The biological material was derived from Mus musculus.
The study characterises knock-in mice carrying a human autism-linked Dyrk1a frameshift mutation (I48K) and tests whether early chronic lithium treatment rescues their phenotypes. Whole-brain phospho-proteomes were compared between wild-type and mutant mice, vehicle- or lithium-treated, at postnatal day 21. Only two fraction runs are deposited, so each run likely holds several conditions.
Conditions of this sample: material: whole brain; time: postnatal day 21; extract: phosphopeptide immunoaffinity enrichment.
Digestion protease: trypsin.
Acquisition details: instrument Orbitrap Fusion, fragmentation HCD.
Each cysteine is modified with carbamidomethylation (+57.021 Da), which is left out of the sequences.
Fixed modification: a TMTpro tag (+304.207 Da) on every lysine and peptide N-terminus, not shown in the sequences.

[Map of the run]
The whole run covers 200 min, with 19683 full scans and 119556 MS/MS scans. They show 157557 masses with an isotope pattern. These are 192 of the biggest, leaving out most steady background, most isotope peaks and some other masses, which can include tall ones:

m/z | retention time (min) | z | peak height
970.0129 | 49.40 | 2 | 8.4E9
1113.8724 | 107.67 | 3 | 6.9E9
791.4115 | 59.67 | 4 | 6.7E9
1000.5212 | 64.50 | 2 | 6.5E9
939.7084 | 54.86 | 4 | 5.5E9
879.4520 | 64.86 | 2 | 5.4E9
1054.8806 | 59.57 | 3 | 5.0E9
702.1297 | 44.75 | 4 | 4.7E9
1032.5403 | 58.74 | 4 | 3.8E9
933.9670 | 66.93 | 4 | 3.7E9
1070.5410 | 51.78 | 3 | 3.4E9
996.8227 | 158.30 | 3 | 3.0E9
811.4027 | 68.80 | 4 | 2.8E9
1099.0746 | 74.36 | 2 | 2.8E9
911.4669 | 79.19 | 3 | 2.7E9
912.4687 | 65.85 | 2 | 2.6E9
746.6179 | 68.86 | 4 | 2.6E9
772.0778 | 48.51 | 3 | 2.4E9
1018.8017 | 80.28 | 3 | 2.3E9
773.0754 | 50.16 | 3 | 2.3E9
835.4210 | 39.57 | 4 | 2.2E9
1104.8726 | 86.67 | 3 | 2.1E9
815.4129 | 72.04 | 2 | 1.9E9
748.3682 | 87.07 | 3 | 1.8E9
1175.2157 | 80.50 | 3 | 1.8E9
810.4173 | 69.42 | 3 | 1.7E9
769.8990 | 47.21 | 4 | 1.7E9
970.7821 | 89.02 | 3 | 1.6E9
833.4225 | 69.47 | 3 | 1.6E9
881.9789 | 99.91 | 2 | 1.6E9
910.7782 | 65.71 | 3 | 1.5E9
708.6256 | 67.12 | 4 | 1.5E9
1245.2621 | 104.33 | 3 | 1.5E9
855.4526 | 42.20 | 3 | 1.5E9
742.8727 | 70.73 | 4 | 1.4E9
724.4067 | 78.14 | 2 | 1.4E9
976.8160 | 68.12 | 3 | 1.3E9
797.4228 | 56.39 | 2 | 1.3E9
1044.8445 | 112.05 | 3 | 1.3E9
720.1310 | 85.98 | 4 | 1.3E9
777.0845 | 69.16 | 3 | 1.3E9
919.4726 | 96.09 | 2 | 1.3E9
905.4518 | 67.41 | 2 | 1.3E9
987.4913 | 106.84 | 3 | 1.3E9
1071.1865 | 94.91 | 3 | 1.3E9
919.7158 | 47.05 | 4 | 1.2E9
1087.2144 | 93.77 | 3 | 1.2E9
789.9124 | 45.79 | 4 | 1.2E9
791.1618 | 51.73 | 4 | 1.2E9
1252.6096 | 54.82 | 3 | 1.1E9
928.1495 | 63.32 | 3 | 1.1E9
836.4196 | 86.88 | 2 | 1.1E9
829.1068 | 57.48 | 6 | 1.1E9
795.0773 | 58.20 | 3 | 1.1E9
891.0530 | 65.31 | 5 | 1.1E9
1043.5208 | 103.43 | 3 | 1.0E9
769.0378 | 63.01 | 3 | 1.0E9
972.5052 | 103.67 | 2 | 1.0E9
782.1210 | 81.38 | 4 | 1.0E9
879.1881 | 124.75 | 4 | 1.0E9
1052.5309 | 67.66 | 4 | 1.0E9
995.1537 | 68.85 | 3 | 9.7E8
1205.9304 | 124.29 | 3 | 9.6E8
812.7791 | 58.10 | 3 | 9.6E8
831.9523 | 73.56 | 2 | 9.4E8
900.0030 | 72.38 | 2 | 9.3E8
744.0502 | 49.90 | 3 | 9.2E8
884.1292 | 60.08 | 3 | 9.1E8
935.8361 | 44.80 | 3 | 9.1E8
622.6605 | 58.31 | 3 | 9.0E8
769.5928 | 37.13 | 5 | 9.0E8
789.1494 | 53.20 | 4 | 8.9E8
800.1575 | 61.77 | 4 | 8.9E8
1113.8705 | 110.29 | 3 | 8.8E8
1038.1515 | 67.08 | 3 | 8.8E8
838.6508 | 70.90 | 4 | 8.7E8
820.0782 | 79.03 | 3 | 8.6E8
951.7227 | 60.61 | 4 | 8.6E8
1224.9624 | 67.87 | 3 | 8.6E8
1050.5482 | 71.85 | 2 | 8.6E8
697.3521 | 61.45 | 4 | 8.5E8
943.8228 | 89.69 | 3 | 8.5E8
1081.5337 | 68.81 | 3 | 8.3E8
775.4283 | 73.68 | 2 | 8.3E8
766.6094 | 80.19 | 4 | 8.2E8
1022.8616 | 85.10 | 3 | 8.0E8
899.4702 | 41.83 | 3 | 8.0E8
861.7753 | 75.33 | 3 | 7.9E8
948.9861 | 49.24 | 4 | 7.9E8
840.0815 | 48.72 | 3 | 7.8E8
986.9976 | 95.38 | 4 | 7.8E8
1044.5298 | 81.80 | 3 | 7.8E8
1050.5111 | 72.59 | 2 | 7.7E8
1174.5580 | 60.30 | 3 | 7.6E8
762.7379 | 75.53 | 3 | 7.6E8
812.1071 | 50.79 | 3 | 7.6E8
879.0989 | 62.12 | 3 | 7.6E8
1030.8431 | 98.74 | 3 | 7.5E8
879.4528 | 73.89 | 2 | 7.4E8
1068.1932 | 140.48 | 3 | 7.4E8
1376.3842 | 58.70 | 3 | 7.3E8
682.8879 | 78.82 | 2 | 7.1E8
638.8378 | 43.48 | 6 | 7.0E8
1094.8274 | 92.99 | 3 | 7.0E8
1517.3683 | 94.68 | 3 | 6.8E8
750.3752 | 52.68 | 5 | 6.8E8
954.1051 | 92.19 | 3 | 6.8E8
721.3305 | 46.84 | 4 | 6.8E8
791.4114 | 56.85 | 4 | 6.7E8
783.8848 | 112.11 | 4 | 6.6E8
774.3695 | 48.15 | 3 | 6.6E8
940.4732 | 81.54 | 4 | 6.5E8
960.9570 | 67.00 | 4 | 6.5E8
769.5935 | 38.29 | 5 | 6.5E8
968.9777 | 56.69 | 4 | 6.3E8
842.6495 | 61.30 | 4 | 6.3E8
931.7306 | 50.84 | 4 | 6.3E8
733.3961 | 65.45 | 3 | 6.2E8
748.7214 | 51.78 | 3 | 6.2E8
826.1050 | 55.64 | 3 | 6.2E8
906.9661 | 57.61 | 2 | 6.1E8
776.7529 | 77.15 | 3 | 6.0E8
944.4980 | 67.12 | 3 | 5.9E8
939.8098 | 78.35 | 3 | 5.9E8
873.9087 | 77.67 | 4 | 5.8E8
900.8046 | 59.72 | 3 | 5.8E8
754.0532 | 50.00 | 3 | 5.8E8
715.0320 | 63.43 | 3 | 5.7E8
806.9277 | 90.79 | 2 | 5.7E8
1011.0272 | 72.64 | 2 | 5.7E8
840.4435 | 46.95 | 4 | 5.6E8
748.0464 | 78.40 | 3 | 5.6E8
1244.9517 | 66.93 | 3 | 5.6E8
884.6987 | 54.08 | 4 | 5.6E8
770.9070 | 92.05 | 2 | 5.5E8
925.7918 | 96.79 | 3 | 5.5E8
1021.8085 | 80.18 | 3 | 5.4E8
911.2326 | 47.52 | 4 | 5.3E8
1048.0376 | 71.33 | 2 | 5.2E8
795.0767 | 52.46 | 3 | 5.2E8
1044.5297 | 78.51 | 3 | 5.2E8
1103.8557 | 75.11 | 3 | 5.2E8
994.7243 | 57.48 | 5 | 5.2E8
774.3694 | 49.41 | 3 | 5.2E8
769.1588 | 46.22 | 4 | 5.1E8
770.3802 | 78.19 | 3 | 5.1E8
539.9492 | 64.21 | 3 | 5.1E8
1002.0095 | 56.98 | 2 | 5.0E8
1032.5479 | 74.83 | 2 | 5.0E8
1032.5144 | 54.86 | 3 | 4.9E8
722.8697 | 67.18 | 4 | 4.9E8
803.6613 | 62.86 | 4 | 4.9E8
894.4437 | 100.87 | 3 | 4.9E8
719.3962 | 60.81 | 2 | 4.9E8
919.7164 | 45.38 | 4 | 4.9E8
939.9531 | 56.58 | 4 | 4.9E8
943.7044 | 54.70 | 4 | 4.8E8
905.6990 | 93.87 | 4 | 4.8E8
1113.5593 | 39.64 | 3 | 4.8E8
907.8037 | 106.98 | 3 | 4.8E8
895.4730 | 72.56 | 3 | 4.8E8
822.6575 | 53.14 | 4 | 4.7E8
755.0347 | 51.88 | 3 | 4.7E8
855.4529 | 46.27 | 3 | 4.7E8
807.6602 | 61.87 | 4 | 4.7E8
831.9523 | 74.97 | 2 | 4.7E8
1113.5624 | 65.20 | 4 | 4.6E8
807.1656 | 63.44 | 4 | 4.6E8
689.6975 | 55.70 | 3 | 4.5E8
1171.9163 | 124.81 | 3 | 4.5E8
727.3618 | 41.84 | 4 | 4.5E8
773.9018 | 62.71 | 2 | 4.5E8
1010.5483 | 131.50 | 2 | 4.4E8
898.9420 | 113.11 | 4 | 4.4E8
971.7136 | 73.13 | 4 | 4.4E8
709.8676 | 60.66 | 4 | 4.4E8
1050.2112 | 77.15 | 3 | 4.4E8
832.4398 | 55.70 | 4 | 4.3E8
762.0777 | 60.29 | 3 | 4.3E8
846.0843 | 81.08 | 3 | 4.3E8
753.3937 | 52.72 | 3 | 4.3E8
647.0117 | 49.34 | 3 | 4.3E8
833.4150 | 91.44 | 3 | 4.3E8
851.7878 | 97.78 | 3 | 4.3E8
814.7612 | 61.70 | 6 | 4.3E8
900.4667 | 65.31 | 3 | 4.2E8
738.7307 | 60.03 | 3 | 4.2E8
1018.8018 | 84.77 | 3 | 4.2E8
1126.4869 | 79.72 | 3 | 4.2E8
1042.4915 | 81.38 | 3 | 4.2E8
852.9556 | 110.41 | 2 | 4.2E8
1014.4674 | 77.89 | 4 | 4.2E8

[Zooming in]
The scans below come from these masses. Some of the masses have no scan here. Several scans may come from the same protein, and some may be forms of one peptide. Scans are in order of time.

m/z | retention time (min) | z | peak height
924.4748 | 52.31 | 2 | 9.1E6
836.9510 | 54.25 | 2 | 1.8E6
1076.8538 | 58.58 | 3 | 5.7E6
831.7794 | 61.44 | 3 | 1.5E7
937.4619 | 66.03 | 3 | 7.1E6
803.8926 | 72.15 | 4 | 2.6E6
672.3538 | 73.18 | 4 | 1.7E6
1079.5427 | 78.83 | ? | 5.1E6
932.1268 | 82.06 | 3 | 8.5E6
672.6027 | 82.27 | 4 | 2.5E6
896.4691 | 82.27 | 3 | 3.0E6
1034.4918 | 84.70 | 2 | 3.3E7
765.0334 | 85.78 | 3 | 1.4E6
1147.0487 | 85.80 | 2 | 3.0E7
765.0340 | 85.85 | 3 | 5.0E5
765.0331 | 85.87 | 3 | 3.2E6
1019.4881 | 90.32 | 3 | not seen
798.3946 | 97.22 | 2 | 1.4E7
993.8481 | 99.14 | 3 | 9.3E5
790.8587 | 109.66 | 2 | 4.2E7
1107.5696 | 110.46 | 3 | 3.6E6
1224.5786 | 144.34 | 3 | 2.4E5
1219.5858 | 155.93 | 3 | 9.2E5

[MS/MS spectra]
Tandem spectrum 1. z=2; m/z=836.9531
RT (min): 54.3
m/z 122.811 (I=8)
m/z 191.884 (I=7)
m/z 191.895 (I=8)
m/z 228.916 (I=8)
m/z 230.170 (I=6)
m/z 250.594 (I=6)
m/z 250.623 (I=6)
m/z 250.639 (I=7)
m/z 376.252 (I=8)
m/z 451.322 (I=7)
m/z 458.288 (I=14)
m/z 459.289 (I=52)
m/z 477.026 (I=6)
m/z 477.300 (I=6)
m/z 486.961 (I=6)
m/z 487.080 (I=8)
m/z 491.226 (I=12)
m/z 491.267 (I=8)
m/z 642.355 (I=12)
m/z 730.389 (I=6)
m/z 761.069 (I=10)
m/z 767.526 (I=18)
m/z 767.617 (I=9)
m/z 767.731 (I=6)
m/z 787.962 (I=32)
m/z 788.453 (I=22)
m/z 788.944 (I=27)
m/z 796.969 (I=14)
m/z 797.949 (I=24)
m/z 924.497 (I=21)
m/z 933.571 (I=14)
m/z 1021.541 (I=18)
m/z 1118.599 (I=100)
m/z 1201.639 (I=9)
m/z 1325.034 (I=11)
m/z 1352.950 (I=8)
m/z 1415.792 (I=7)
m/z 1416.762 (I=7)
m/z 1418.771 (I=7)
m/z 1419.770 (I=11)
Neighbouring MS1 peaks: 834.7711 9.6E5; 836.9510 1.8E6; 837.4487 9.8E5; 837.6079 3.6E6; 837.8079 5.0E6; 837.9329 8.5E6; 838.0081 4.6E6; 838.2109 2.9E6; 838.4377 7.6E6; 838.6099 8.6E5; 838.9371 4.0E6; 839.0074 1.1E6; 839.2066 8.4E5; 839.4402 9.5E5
Top candidate: GPGGS(ph)PSGLQK [90%]
Protein: Protein phosphatase 1 regulatory subunit 14A (Ppp1r14a, Q91VC7)
Labelled peaks:
- y1, 451.322
- y6-H2O++, 458.288
- b2, 459.289
- b5-H3PO4, 642.355
- prec-H3PO4++, 787.962
- y6, 933.571

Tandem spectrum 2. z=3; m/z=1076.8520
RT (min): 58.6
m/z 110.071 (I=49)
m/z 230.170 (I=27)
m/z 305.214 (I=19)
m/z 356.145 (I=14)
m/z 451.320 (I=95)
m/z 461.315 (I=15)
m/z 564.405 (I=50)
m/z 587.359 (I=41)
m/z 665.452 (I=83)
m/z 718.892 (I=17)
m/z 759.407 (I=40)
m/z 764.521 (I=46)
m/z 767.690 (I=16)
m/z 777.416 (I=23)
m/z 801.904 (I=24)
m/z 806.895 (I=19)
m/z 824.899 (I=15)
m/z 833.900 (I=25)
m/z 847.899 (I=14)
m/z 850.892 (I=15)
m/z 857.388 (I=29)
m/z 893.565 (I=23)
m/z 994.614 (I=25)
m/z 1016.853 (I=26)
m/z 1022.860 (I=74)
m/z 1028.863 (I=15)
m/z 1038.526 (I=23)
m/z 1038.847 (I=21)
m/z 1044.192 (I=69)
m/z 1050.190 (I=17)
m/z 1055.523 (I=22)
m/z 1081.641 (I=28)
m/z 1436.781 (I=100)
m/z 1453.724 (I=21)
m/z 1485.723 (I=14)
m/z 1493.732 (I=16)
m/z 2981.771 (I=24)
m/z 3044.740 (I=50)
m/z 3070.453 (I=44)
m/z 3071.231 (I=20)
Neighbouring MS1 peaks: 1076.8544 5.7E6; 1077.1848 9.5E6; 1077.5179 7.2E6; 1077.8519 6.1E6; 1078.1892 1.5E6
Top candidate: RGS(ph)GDSAAFTSM(ox)SHPEESTEVTLK [70%] / RGSGDS(ph)AAFTSM(ox)SHPEESTEVTLK [10%]
Protein: AHNAK nucleoprotein 2 (Ahnak2, A0A7N9VR94), if the peptide is right
Labelled peaks under the best match:
- H immonium, 110.071
- cleaved tag, 305.214
- PEE internal, 356.145
- y1, 451.320
- b1, 461.315
- y2, 564.405
- b3-H3PO4, 587.359
- y3, 665.452
- y10++, 718.892
- b5-H3PO4, 759.407
- y4, 764.521
- b14-H3PO4++, 847.899
- b5, 857.388
- y5, 893.565
- y6, 994.614
- prec-H3PO4+++, 1044.192
- prec-CH4SO+++, 1055.523
- y7, 1081.641
- y10, 1436.781

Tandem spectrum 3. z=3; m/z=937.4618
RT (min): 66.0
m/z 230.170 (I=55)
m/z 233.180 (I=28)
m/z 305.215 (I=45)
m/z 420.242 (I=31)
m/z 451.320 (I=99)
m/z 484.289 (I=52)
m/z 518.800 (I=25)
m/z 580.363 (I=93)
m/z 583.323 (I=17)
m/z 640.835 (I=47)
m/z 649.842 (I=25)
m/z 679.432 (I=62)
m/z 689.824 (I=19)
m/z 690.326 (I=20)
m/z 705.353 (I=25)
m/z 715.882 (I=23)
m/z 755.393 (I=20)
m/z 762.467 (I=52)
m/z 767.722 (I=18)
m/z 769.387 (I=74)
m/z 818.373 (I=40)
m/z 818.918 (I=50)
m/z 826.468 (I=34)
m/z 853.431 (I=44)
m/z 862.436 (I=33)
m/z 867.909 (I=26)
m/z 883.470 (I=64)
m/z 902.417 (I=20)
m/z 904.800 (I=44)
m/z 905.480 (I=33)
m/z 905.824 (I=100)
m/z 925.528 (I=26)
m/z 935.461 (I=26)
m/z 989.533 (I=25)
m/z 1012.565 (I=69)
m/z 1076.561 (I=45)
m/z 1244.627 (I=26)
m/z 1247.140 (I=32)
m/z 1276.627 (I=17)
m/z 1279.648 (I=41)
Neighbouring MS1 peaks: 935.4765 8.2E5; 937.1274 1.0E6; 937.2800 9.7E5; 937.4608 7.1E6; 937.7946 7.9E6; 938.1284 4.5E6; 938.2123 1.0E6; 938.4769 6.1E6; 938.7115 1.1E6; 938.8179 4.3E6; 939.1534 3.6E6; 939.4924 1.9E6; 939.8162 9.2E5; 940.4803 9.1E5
Top candidate: DKDS(ph)EDEQVSYM(ox)VEK [99%]
Protein: E3 ubiquitin-protein ligase DZIP3 (Dzip3, Q7TPV2)
Labelled peaks:
- cleaved tag, 305.215
- b1, 420.242
- y1, 451.320
- b3++, 484.289
- b4-H3PO4++, 518.800
- y2, 580.363
- b5-H3PO4++, 583.323
- b6-H3PO4++, 640.835
- y3, 679.432
- b6++, 689.824
- b6++ isotope, 690.326
- b7-H3PO4++, 705.353
- y4-CH4SO, 762.467
- b8-H3PO4++, 769.387
- b8++, 818.373
- b9-H3PO4++, 818.918
- y4, 826.468
- b10-H3PO4++, 862.436
- b9++, 867.909
- b10-H2O++, 902.417
- prec-H3PO4+++, 904.800
- y5-CH4SO, 925.528
- y5, 989.533
- y6-CH4SO, 1012.565
- y6, 1076.561

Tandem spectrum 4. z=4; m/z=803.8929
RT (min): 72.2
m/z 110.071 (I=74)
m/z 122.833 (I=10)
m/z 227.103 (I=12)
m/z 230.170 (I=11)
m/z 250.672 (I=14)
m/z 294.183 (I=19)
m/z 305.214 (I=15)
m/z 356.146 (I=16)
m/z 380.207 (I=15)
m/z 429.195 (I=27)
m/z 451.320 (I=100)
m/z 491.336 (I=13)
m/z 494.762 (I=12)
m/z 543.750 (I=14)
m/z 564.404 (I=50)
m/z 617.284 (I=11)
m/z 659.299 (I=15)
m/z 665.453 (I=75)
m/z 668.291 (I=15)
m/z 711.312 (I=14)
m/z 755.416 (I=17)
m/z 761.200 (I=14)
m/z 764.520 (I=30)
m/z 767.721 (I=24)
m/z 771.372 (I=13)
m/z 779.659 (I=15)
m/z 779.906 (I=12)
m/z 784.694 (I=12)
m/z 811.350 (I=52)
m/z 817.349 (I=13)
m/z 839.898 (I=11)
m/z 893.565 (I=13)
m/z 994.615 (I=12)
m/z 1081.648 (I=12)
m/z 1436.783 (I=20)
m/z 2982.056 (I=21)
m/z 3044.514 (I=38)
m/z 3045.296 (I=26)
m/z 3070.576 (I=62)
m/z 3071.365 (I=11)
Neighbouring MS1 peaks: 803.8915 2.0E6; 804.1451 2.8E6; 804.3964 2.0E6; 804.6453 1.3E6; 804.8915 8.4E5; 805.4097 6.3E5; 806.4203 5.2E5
Top candidate: RGS(ph)GDSAAFTSMSHPEESTEVTLK [99%]
Protein: AHNAK nucleoprotein 2 (Ahnak2, A0A7N9VR94)
Labelled peaks:
- H immonium, 110.071
- PE internal, 227.103
- b3-H3PO4++, 294.183
- cleaved tag, 305.214
- PEE internal, 356.146
- b5-H3PO4++, 380.207
- b5++, 429.195
- y1, 451.320
- b8-H3PO4++, 494.762
- b8++, 543.750
- y2, 564.404
- b9++, 617.284
- b10-NH3++, 659.299
- y3, 665.453
- b16+++, 668.291
- y4, 764.520
- b13-H3PO4++, 771.372
- b13-H2O++, 811.350
- b14-H3PO4++, 839.898
- y5, 893.565
- y6, 994.615
- y7, 1081.648
- y10, 1436.783

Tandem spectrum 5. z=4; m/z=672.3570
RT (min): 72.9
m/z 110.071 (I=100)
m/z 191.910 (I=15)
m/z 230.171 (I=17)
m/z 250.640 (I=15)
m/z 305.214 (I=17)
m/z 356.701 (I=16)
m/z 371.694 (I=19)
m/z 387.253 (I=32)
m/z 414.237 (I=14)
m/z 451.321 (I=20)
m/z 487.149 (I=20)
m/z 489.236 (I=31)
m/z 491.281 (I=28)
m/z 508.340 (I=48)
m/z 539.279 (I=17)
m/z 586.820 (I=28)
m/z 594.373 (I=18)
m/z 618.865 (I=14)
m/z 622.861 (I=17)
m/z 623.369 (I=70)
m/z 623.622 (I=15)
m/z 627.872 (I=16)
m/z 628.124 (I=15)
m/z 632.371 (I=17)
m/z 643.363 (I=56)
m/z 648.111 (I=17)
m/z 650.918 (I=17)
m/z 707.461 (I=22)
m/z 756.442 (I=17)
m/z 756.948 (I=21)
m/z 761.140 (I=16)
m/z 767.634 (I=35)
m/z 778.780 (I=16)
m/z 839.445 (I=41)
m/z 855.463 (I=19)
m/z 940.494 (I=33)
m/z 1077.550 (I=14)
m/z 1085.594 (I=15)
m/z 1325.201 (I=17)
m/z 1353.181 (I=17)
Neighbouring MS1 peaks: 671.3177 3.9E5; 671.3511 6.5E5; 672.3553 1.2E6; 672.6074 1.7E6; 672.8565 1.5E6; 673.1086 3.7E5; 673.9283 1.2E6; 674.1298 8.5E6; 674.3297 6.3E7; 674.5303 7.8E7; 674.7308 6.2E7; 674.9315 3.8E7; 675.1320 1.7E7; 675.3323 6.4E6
Top candidate: GT(ph)QKS(ph)IIIHTSEDGK [99%]
Protein: Cannabinoid receptor 1 (Cnr1, P47746)
Labelled peaks:
- H immonium, 110.071
- cleaved tag, 305.214
- y1, 451.321
- y2, 508.340
- y7++, 539.279
- b5-H3PO4++, 586.820
- y3, 623.369
- b6-H3PO4++, 643.363
- b8-H3PO4++, 756.442
- b8-H3PO4++ isotope, 756.948
- y5, 839.445
- y6, 940.494
- y7, 1077.550
- b4-H2O, 1085.594

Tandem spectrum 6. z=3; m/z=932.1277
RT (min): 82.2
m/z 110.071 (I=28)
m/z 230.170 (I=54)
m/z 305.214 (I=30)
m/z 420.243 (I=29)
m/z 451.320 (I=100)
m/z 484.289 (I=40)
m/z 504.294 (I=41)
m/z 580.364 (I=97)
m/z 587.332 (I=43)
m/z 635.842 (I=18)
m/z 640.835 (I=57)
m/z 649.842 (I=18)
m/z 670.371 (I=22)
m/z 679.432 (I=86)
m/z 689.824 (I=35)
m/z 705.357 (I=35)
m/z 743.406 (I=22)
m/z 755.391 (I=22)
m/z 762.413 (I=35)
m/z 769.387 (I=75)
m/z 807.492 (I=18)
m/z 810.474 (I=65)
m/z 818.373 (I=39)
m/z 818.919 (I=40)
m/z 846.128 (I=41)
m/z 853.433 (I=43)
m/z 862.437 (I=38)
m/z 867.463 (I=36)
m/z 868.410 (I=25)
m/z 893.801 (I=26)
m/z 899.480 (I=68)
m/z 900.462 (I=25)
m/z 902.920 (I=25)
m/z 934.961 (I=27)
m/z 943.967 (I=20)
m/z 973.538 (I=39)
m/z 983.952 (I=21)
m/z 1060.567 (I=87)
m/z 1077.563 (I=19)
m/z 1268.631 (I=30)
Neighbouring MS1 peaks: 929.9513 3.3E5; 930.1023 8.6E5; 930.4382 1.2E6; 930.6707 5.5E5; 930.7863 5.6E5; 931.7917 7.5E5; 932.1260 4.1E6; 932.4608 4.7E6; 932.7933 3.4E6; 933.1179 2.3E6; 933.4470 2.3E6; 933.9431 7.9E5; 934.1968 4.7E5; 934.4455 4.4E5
Relative to scan 3, this peptide measures about 16.00 Da lighter. Shared peaks include that scan's b1, b3++, b6++, b8++, y1, y2 and y3. Moved by the same mass: that scan's y4 to 810.474, y5 to 973.538, y6 to 1060.567.
Top candidate: DKDS(ph)EDEQVSYMVEK [99%]
Protein: E3 ubiquitin-protein ligase DZIP3 (Dzip3, Q7TPV2)
Labelled peaks:
- cleaved tag, 305.214
- b1, 420.243
- y1, 451.320
- b3++, 484.289
- y2, 580.364
- y8-NH3++, 635.842
- b6-H3PO4++, 640.835
- y3, 679.432
- b6++, 689.824
- b7-H3PO4++, 705.357
- b8-H3PO4++, 769.387
- y4, 810.474
- b8++, 818.373
- b9-H3PO4++, 818.919
- b10-H3PO4++, 862.437
- b10-NH3++, 902.920
- b11-H3PO4++, 943.967
- y5, 973.538
- b11-H2O++, 983.952
- y6, 1060.567

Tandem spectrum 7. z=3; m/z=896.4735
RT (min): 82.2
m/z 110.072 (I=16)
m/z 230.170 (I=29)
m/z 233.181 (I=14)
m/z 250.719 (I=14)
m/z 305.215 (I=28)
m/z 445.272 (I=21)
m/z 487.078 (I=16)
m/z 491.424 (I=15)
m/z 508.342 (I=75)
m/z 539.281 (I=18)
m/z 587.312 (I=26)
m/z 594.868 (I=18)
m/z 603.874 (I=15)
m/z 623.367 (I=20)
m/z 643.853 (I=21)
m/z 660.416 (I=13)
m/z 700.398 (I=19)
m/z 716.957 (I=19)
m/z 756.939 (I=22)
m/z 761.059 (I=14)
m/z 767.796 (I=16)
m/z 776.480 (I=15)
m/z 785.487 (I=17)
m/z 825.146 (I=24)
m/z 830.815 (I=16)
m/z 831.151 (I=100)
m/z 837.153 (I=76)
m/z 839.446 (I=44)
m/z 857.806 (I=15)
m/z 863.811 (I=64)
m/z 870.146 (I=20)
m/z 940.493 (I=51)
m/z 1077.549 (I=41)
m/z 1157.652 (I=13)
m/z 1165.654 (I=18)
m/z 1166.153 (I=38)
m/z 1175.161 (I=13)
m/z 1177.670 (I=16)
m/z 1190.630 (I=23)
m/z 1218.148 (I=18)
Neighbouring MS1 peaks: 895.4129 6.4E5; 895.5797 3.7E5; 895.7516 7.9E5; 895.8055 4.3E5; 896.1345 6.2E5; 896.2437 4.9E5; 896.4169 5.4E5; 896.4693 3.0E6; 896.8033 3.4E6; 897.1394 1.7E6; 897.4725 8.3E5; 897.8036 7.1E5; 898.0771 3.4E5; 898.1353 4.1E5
Against scan 5, this peptide measures about 1.00 Da heavier. The peaks in common include scan 5's y2, y3, y5, y6, y7 and y7++.
Top candidate: GT(ph)Q(deam)KS(ph)IIIHTSEDGK [90%]
Protein: Cannabinoid receptor 1 (Cnr1, P47746)
Labelled peaks:
- H immonium, 110.072
- cleaved tag, 305.215
- b2-H3PO4, 445.272
- y2, 508.342
- y7++, 539.281
- b5-H3PO4++, 587.312
- y3, 623.367
- b6-H3PO4++, 643.853
- b7-H3PO4++, 700.398
- b8-H3PO4++, 756.939
- y5, 839.446
- prec-H3PO4+++, 863.811
- y6, 940.493
- y7, 1077.549
- y8, 1190.630

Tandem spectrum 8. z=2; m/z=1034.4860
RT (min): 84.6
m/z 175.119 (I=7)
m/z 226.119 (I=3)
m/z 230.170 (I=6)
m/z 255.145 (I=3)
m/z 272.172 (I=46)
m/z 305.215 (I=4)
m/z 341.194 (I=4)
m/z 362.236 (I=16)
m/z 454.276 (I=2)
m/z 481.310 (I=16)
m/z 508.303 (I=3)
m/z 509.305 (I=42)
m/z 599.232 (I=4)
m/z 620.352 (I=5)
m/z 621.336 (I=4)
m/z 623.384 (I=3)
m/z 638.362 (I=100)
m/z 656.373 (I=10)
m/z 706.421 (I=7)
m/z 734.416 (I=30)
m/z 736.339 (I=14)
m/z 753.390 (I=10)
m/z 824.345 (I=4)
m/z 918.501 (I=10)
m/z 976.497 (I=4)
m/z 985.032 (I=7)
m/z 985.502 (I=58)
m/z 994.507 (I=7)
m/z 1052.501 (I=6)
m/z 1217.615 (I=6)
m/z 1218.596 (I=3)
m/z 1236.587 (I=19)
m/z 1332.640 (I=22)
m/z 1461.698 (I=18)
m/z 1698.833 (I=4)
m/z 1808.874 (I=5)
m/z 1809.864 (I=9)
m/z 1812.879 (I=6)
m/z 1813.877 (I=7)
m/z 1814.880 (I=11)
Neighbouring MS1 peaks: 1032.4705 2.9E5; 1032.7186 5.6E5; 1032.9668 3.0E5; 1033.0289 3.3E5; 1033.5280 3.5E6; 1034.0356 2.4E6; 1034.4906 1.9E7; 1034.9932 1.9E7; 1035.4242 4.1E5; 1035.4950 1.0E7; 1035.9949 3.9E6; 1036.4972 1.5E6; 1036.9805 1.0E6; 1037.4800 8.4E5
Top candidate: GFPQPSPSDDPSLS(ph)PR [99%]
Protein: Protein phosphatase 1 regulatory subunit 14A (Ppp1r14a, Q91VC7)
Labelled peaks:
- y1, 175.119
- PQ internal, 226.119
- y2-NH3, 255.145
- y2, 272.172
- cleaved tag, 305.215
- y3-H3PO4, 341.194
- b1, 362.236
- y4-H3PO4, 454.276
- a2, 481.310
- b2, 509.305
- PSPSDD internal, 599.232
- y6-H3PO4, 638.362
- a4, 706.421
- b4, 734.416
- y6, 736.339
- y7-H3PO4, 753.390
- b6, 918.501
- prec-H3PO4++, 985.502
- y10-H3PO4, 1052.501
- b9, 1217.615
- y12-H3PO4, 1236.587
- b10, 1332.640
- y14-H3PO4, 1461.698
- b14-H3PO4, 1698.833

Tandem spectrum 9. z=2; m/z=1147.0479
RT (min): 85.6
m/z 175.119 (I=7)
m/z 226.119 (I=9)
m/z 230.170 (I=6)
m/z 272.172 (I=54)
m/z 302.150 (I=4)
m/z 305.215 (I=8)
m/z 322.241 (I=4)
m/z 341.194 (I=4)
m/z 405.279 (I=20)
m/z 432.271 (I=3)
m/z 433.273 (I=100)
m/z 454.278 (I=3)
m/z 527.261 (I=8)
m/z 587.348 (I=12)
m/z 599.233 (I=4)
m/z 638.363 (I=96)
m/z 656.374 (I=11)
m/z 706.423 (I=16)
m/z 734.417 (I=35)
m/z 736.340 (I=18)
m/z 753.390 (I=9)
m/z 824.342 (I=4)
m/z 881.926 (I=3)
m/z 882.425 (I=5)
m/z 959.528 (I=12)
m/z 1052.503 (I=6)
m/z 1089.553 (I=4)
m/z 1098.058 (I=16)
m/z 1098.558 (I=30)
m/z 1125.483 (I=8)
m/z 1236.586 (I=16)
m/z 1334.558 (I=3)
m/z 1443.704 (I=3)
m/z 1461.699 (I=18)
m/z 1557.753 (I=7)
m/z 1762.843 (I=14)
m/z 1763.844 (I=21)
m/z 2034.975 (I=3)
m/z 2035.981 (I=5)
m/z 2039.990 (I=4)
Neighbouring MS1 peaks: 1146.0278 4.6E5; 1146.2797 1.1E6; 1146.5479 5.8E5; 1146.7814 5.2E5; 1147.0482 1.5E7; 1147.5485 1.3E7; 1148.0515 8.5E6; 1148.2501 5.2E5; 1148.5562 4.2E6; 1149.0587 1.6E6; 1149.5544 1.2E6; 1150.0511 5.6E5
Compared with scan 8, the neutral mass is about 225.12 Da heavier. Shared peaks include that scan's y1, y2 and y6. Moved by the same mass: that scan's b1 to 587.348 (b3 here), b2 to 734.417 (b4 here), b4 to 959.528 (b6 here), b10 to 1557.753 (b12 here).
Top candidate: QPGFPQPSPSDDPSLS(ph)PR [99%]
Protein: Protein phosphatase 1 regulatory subunit 14A (Ppp1r14a, Q91VC7)
Labelled peaks:
- y1, 175.119
- PQ internal, 226.119
- y2, 272.172
- PGF internal, 302.150
- cleaved tag, 305.215
- y3-H3PO4, 341.194
- a1, 405.279
- b1, 433.273
- y4-H3PO4, 454.278
- PGFPQ internal, 527.261
- b3, 587.348
- PSPSDD internal, 599.233
- y6-H3PO4, 638.363
- a4, 706.423
- b4, 734.417
- y6, 736.340
- y7-H3PO4, 753.390
- y17-H3PO4++, 881.926
- y17-H3PO4++ isotope, 882.425
- b6, 959.528
- y10-H3PO4, 1052.503
- prec-H3PO4++, 1098.058
- prec-H3PO4++ isotope, 1098.558
- y12-H3PO4, 1236.586
- y12, 1334.558
- y14-H3PO4, 1461.699
- b12, 1557.753
- y17-H3PO4, 1762.843
- y17-H3PO4 isotope, 1763.844

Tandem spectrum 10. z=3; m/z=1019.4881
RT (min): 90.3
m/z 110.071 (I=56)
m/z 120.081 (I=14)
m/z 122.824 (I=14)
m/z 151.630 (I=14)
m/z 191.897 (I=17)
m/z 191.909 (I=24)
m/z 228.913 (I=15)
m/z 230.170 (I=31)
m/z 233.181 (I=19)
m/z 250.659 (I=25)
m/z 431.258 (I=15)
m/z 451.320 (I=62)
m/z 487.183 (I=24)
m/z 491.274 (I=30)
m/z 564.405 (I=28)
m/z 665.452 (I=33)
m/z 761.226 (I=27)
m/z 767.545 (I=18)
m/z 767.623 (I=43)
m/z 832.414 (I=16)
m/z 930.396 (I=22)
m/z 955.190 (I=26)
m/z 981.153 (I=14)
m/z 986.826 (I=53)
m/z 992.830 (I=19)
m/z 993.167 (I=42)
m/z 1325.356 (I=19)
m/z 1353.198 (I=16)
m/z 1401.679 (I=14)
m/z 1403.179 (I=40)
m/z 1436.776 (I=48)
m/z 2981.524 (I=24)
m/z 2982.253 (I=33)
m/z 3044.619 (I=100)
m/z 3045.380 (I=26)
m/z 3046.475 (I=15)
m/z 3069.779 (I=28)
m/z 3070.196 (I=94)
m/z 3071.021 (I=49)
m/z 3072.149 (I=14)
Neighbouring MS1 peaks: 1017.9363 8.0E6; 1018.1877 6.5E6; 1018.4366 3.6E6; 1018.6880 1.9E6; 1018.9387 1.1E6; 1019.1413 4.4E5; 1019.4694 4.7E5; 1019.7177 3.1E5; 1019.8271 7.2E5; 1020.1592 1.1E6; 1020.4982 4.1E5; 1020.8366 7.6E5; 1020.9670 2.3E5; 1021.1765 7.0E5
Top candidate: GS(ph)GDSAAFTSMSHPEESTEVTLK [50%] / GSGDS(ph)AAFTSMSHPEESTEVTLK [40%]
Protein: AHNAK nucleoprotein 2 (Ahnak2, A0A7N9VR94)
Labelled peaks under the best match:
- H immonium, 110.071
- F immonium, 120.081
- b2-H3PO4, 431.258
- y1, 451.320
- y2, 564.405
- y3, 665.452
- b7-H3PO4, 832.414
- b7, 930.396
- prec-H3PO4+++, 986.826
- y10, 1436.776

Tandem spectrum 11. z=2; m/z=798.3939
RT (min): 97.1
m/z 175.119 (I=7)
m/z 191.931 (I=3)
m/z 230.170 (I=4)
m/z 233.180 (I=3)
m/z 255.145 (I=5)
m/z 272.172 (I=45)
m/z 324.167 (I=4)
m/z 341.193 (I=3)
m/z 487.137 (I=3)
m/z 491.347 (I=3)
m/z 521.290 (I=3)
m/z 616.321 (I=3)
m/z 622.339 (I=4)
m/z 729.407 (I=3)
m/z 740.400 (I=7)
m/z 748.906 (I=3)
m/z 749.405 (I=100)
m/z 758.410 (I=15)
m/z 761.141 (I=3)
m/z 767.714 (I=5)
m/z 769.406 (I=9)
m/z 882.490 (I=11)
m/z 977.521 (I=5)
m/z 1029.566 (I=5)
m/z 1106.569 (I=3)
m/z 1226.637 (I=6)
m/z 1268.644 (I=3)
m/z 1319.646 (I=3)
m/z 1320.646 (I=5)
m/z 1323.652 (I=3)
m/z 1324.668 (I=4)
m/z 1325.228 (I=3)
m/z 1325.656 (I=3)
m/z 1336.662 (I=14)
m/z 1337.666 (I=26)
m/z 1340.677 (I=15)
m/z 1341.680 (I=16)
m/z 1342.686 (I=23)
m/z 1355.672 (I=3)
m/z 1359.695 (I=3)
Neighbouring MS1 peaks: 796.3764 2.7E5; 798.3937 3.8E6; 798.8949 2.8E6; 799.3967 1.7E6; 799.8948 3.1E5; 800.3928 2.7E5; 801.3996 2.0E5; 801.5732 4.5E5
Top candidate: SETFIFQS(ph)PR [99%]
Protein: AP complex subunit sigma (Ap3s1, A0A286YDU3)
Labelled peaks:
- y1, 175.119
- y2-NH3, 255.145
- y2, 272.172
- y3-H3PO4, 341.193
- b2, 521.290
- y5-H3PO4, 616.321
- b3, 622.339
- y6-H3PO4, 729.407
- prec-H3PO4++, 749.405
- b4, 769.406
- b5, 882.490
- y8-H3PO4, 977.521
- b6, 1029.566
- y9-H3PO4, 1106.569
- b8-H3PO4, 1226.637

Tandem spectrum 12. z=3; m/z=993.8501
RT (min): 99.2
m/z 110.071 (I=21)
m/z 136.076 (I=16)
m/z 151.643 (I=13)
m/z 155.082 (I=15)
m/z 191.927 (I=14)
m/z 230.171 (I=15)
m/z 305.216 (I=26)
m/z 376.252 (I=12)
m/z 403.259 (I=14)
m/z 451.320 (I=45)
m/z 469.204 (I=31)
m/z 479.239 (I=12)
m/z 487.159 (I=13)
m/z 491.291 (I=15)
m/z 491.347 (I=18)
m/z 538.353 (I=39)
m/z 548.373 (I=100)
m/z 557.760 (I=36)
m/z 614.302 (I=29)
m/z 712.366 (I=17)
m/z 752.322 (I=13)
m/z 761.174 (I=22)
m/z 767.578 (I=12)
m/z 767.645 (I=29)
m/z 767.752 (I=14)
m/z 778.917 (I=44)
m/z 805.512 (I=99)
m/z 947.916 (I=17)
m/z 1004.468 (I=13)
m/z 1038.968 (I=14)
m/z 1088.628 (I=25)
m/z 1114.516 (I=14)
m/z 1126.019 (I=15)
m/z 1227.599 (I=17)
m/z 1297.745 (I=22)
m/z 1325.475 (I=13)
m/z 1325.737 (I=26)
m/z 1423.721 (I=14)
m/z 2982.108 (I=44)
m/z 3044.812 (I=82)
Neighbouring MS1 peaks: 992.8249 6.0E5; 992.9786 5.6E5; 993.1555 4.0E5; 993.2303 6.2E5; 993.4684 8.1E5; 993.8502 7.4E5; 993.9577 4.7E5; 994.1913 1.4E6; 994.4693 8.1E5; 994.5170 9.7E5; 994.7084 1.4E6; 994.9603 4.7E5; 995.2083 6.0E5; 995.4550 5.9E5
Top candidate: RES(ph)EVELPVPGAGADGPEPGLSK [90%]
Protein: RNA binding protein fox-1 homolog 2 (Rbfox2, Q8BP71)
Labelled peaks:
- cleaved tag, 305.216
- y5++, 403.259
- y1, 451.320
- PGAGAD internal, 469.204
- y2, 538.353
- b6++, 557.760
- b7++, 614.302
- b9++, 712.366
- y14++, 778.917
- y5, 805.512
- y8, 1088.628
- b6, 1114.516
- b7, 1227.599
- b9-H3PO4, 1325.737
- b9, 1423.721

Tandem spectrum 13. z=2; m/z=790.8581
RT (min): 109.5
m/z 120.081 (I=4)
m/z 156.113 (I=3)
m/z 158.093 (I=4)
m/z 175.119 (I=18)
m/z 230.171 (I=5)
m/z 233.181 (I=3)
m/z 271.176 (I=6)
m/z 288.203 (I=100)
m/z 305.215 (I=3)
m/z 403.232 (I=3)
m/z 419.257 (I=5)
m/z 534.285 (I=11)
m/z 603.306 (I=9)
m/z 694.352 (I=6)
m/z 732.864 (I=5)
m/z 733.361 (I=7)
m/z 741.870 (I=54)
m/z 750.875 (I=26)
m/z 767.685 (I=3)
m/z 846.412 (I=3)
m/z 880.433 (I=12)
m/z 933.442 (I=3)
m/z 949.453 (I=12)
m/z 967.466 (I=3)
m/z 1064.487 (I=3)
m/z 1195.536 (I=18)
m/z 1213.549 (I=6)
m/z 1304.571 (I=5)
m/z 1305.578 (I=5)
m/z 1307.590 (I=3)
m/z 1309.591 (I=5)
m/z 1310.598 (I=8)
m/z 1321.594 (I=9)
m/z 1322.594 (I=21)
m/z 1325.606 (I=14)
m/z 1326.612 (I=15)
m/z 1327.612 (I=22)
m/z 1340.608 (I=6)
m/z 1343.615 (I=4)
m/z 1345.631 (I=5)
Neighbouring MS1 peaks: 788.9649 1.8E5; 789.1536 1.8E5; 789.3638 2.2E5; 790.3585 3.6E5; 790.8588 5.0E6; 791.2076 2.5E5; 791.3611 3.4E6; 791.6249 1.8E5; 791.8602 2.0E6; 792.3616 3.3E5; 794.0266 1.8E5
Top candidate: NDS(ph)WGSFDLR [99%]
Protein: FMR1-interacting protein NUFIP2 (Nufip2, Q5F2E7)
Labelled peaks:
- F immonium, 120.081
- y1-NH3, 158.093
- y1, 175.119
- y2-NH3, 271.176
- y2, 288.203
- cleaved tag, 305.215
- y3, 403.232
- b1, 419.257
- b2, 534.285
- b3-H3PO4, 603.306
- y6, 694.352
- prec-H3PO4++, 741.870
- b5-H3PO4, 846.412
- y7, 880.433
- b6-H3PO4, 933.442
- y8-H3PO4, 949.453
- y9-H3PO4, 1064.487
- b8-H3PO4, 1195.536

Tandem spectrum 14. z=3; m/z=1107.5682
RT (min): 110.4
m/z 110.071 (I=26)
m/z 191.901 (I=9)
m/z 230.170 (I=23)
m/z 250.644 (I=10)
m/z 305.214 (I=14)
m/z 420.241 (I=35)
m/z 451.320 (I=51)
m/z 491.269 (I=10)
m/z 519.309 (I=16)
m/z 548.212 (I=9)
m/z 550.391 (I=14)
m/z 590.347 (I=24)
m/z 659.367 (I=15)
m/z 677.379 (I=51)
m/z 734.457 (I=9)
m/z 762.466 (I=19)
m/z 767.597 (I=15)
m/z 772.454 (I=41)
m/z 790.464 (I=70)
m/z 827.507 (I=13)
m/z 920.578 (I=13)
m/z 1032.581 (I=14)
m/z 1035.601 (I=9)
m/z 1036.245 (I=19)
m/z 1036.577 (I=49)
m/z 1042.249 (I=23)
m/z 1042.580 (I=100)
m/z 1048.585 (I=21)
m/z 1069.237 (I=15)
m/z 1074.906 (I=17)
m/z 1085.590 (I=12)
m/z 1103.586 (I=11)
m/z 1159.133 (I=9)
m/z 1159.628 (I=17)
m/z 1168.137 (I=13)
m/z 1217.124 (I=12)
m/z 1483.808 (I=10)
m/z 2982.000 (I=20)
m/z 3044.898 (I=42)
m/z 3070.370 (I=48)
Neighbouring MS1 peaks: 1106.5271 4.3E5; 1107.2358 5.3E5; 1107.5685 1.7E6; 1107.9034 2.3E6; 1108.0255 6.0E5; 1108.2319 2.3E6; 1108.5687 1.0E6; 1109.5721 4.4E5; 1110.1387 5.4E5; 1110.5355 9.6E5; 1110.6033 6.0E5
Top candidate: DVASIPSES(ph)S(ph)TESVKDLQEVK [35%] / DVASIPSESS(ph)T(ph)ESVKDLQEVK [20%] / DVASIPSES(ph)ST(ph)ESVKDLQEVK [10%] / DVASIPS(ph)ESS(ph)TESVKDLQEVK [5%]
Protein: E3 ubiquitin-protein ligase DZIP3 (Dzip3, Q7TPV2), if the peptide is right
Labelled peaks under the best match:
- cleaved tag, 305.214
- b1, 420.241
- y1, 451.320
- b2, 519.309
- y2, 550.391
- b3, 590.347
- b4-H2O, 659.367
- b4, 677.379
- y7++, 734.457
- a5, 762.466
- b5-H2O, 772.454
- b5, 790.464
- y9++, 827.507
- y5, 920.578
- y6, 1035.601
- prec-H3PO4+++, 1074.906
- b8-H2O, 1085.590
- b8, 1103.586
- y16-H3PO4++, 1217.124

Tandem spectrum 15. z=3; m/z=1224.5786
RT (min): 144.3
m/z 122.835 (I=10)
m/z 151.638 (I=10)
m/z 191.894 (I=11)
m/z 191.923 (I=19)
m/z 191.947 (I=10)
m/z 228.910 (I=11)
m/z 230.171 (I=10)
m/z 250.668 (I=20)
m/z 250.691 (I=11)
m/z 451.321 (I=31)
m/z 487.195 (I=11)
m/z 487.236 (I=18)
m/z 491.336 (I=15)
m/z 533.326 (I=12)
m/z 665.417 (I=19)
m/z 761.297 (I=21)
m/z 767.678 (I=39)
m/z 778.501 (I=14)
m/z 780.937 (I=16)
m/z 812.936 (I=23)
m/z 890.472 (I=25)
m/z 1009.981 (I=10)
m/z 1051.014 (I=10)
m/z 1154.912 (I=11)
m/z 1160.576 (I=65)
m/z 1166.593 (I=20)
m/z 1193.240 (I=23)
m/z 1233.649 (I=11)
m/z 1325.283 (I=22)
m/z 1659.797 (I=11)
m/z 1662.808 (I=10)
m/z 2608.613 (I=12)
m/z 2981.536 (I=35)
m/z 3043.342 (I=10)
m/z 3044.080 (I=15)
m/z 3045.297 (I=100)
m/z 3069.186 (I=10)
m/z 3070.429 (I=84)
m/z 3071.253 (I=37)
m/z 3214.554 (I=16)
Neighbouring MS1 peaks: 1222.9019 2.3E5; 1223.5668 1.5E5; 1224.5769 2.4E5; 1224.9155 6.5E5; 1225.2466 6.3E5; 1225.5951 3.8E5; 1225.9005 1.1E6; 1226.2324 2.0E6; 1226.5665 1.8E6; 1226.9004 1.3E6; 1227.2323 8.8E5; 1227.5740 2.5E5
Top candidate: LDVEEFQNDEEDLS(ph)PPVM(ox)EYNIDVK [85%]
Protein: E3 ubiquitin-protein ligase DZIP3 (Dzip3, Q7TPV2)
Labelled peaks:
- y1, 451.321
- b2, 533.326
- y3, 665.417
- y4, 778.501
- y11-CH4SO++, 780.937
- y11++, 812.936
- b5, 890.472

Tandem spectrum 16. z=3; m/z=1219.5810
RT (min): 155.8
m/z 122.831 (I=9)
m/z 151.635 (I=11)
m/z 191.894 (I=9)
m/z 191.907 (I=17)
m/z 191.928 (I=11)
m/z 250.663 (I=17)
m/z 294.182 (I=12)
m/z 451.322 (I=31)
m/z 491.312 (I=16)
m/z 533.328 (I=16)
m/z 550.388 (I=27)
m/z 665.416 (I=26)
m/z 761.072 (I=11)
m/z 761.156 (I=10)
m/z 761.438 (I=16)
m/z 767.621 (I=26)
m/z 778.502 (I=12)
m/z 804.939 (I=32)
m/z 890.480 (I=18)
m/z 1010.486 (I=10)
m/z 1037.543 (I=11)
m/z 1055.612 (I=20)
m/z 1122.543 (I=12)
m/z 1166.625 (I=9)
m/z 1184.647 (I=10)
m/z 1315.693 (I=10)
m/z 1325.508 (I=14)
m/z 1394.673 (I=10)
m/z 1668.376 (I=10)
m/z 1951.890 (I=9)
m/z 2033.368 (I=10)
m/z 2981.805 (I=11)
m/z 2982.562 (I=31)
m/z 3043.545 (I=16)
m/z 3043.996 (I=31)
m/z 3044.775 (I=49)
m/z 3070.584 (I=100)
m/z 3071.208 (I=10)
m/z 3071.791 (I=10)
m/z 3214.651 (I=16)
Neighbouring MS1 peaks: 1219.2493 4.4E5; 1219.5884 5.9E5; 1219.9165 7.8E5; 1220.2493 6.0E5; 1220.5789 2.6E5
Top candidate: LDVEEFQNDEEDLS(ph)PPVMEYNIDVK picked at isotope +1 [98%]
Protein: E3 ubiquitin-protein ligase DZIP3 (Dzip3, Q7TPV2)
Labelled peaks:
- PPV internal, 294.182
- y1, 451.322
- b2, 533.328
- y2, 550.388
- y3, 665.416
- b4, 761.438
- y4, 778.502
- y11++, 804.939
- b5, 890.480
- b6, 1037.543
- y6, 1055.612
- y16-H2O++, 1122.543
- y7-H2O, 1166.625
- y7, 1184.647
- y8, 1315.693
- b9, 1394.673

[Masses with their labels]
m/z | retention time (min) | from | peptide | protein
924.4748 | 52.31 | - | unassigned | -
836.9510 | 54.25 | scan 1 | GPGGS(ph)PSGLQK | Ppp1r14a
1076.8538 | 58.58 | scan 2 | RGS(ph)GDSAAFTSM(ox)SHPEESTEVTLK (uncertain) | Ahnak2, if the peptide is right
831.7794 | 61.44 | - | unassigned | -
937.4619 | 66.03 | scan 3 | DKDS(ph)EDEQVSYM(ox)VEK | Dzip3
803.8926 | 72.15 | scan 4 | RGS(ph)GDSAAFTSMSHPEESTEVTLK | Ahnak2
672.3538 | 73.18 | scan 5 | GT(ph)QKS(ph)IIIHTSEDGK | Cnr1
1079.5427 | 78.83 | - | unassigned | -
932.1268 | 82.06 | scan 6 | DKDS(ph)EDEQVSYMVEK | Dzip3
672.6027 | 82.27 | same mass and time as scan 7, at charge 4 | GT(ph)Q(deam)KS(ph)IIIHTSEDGK | Cnr1
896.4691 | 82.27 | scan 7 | GT(ph)Q(deam)KS(ph)IIIHTSEDGK | Cnr1
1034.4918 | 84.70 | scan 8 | GFPQPSPSDDPSLS(ph)PR | Ppp1r14a
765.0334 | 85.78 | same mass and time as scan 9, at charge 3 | QPGFPQPSPSDDPSLS(ph)PR | Ppp1r14a
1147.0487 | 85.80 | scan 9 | QPGFPQPSPSDDPSLS(ph)PR | Ppp1r14a
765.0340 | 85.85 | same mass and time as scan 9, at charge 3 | QPGFPQPSPSDDPSLS(ph)PR | Ppp1r14a
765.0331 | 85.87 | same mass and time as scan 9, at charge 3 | QPGFPQPSPSDDPSLS(ph)PR | Ppp1r14a
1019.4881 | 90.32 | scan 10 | GS(ph)GDSAAFTSMSHPEESTEVTLK (site uncertain) | Ahnak2
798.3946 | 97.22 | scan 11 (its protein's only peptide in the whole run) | SETFIFQS(ph)PR | Ap3s1 (rests on one peptide)
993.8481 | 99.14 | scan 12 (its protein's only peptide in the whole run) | RES(ph)EVELPVPGAGADGPEPGLSK | Rbfox2 (rests on one peptide)
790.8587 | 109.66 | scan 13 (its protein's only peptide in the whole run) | NDS(ph)WGSFDLR | Nufip2 (rests on one peptide)
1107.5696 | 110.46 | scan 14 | DVASIPSES(ph)S(ph)TESVKDLQEVK (only a guess) | Dzip3, if the peptide is right
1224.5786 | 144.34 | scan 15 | LDVEEFQNDEEDLS(ph)PPVM(ox)EYNIDVK | Dzip3
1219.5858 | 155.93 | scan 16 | LDVEEFQNDEEDLS(ph)PPVMEYNIDVK picked at isotope +1 | Dzip3

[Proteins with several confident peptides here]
- Scans 1, 8 and 9: 3 peptides of Protein phosphatase 1 regulatory subunit 14A (Ppp1r14a, Q91VC7). These scans cover residues 22-32 and 121-138 of its 147 residues.
- Scans 3, 6, 15 and 16: 2 peptides of E3 ubiquitin-protein ligase DZIP3 (Dzip3, Q7TPV2). These scans cover residues 600-624 and 672-686 of its 1204 residues. Scan 14 may belong here too.
- Scans 4 and 10: 2 peptides of AHNAK nucleoprotein 2 (Ahnak2, A0A7N9VR94). These scans cover residues 89-112 of its 3501 residues. Scan 2 may belong here too.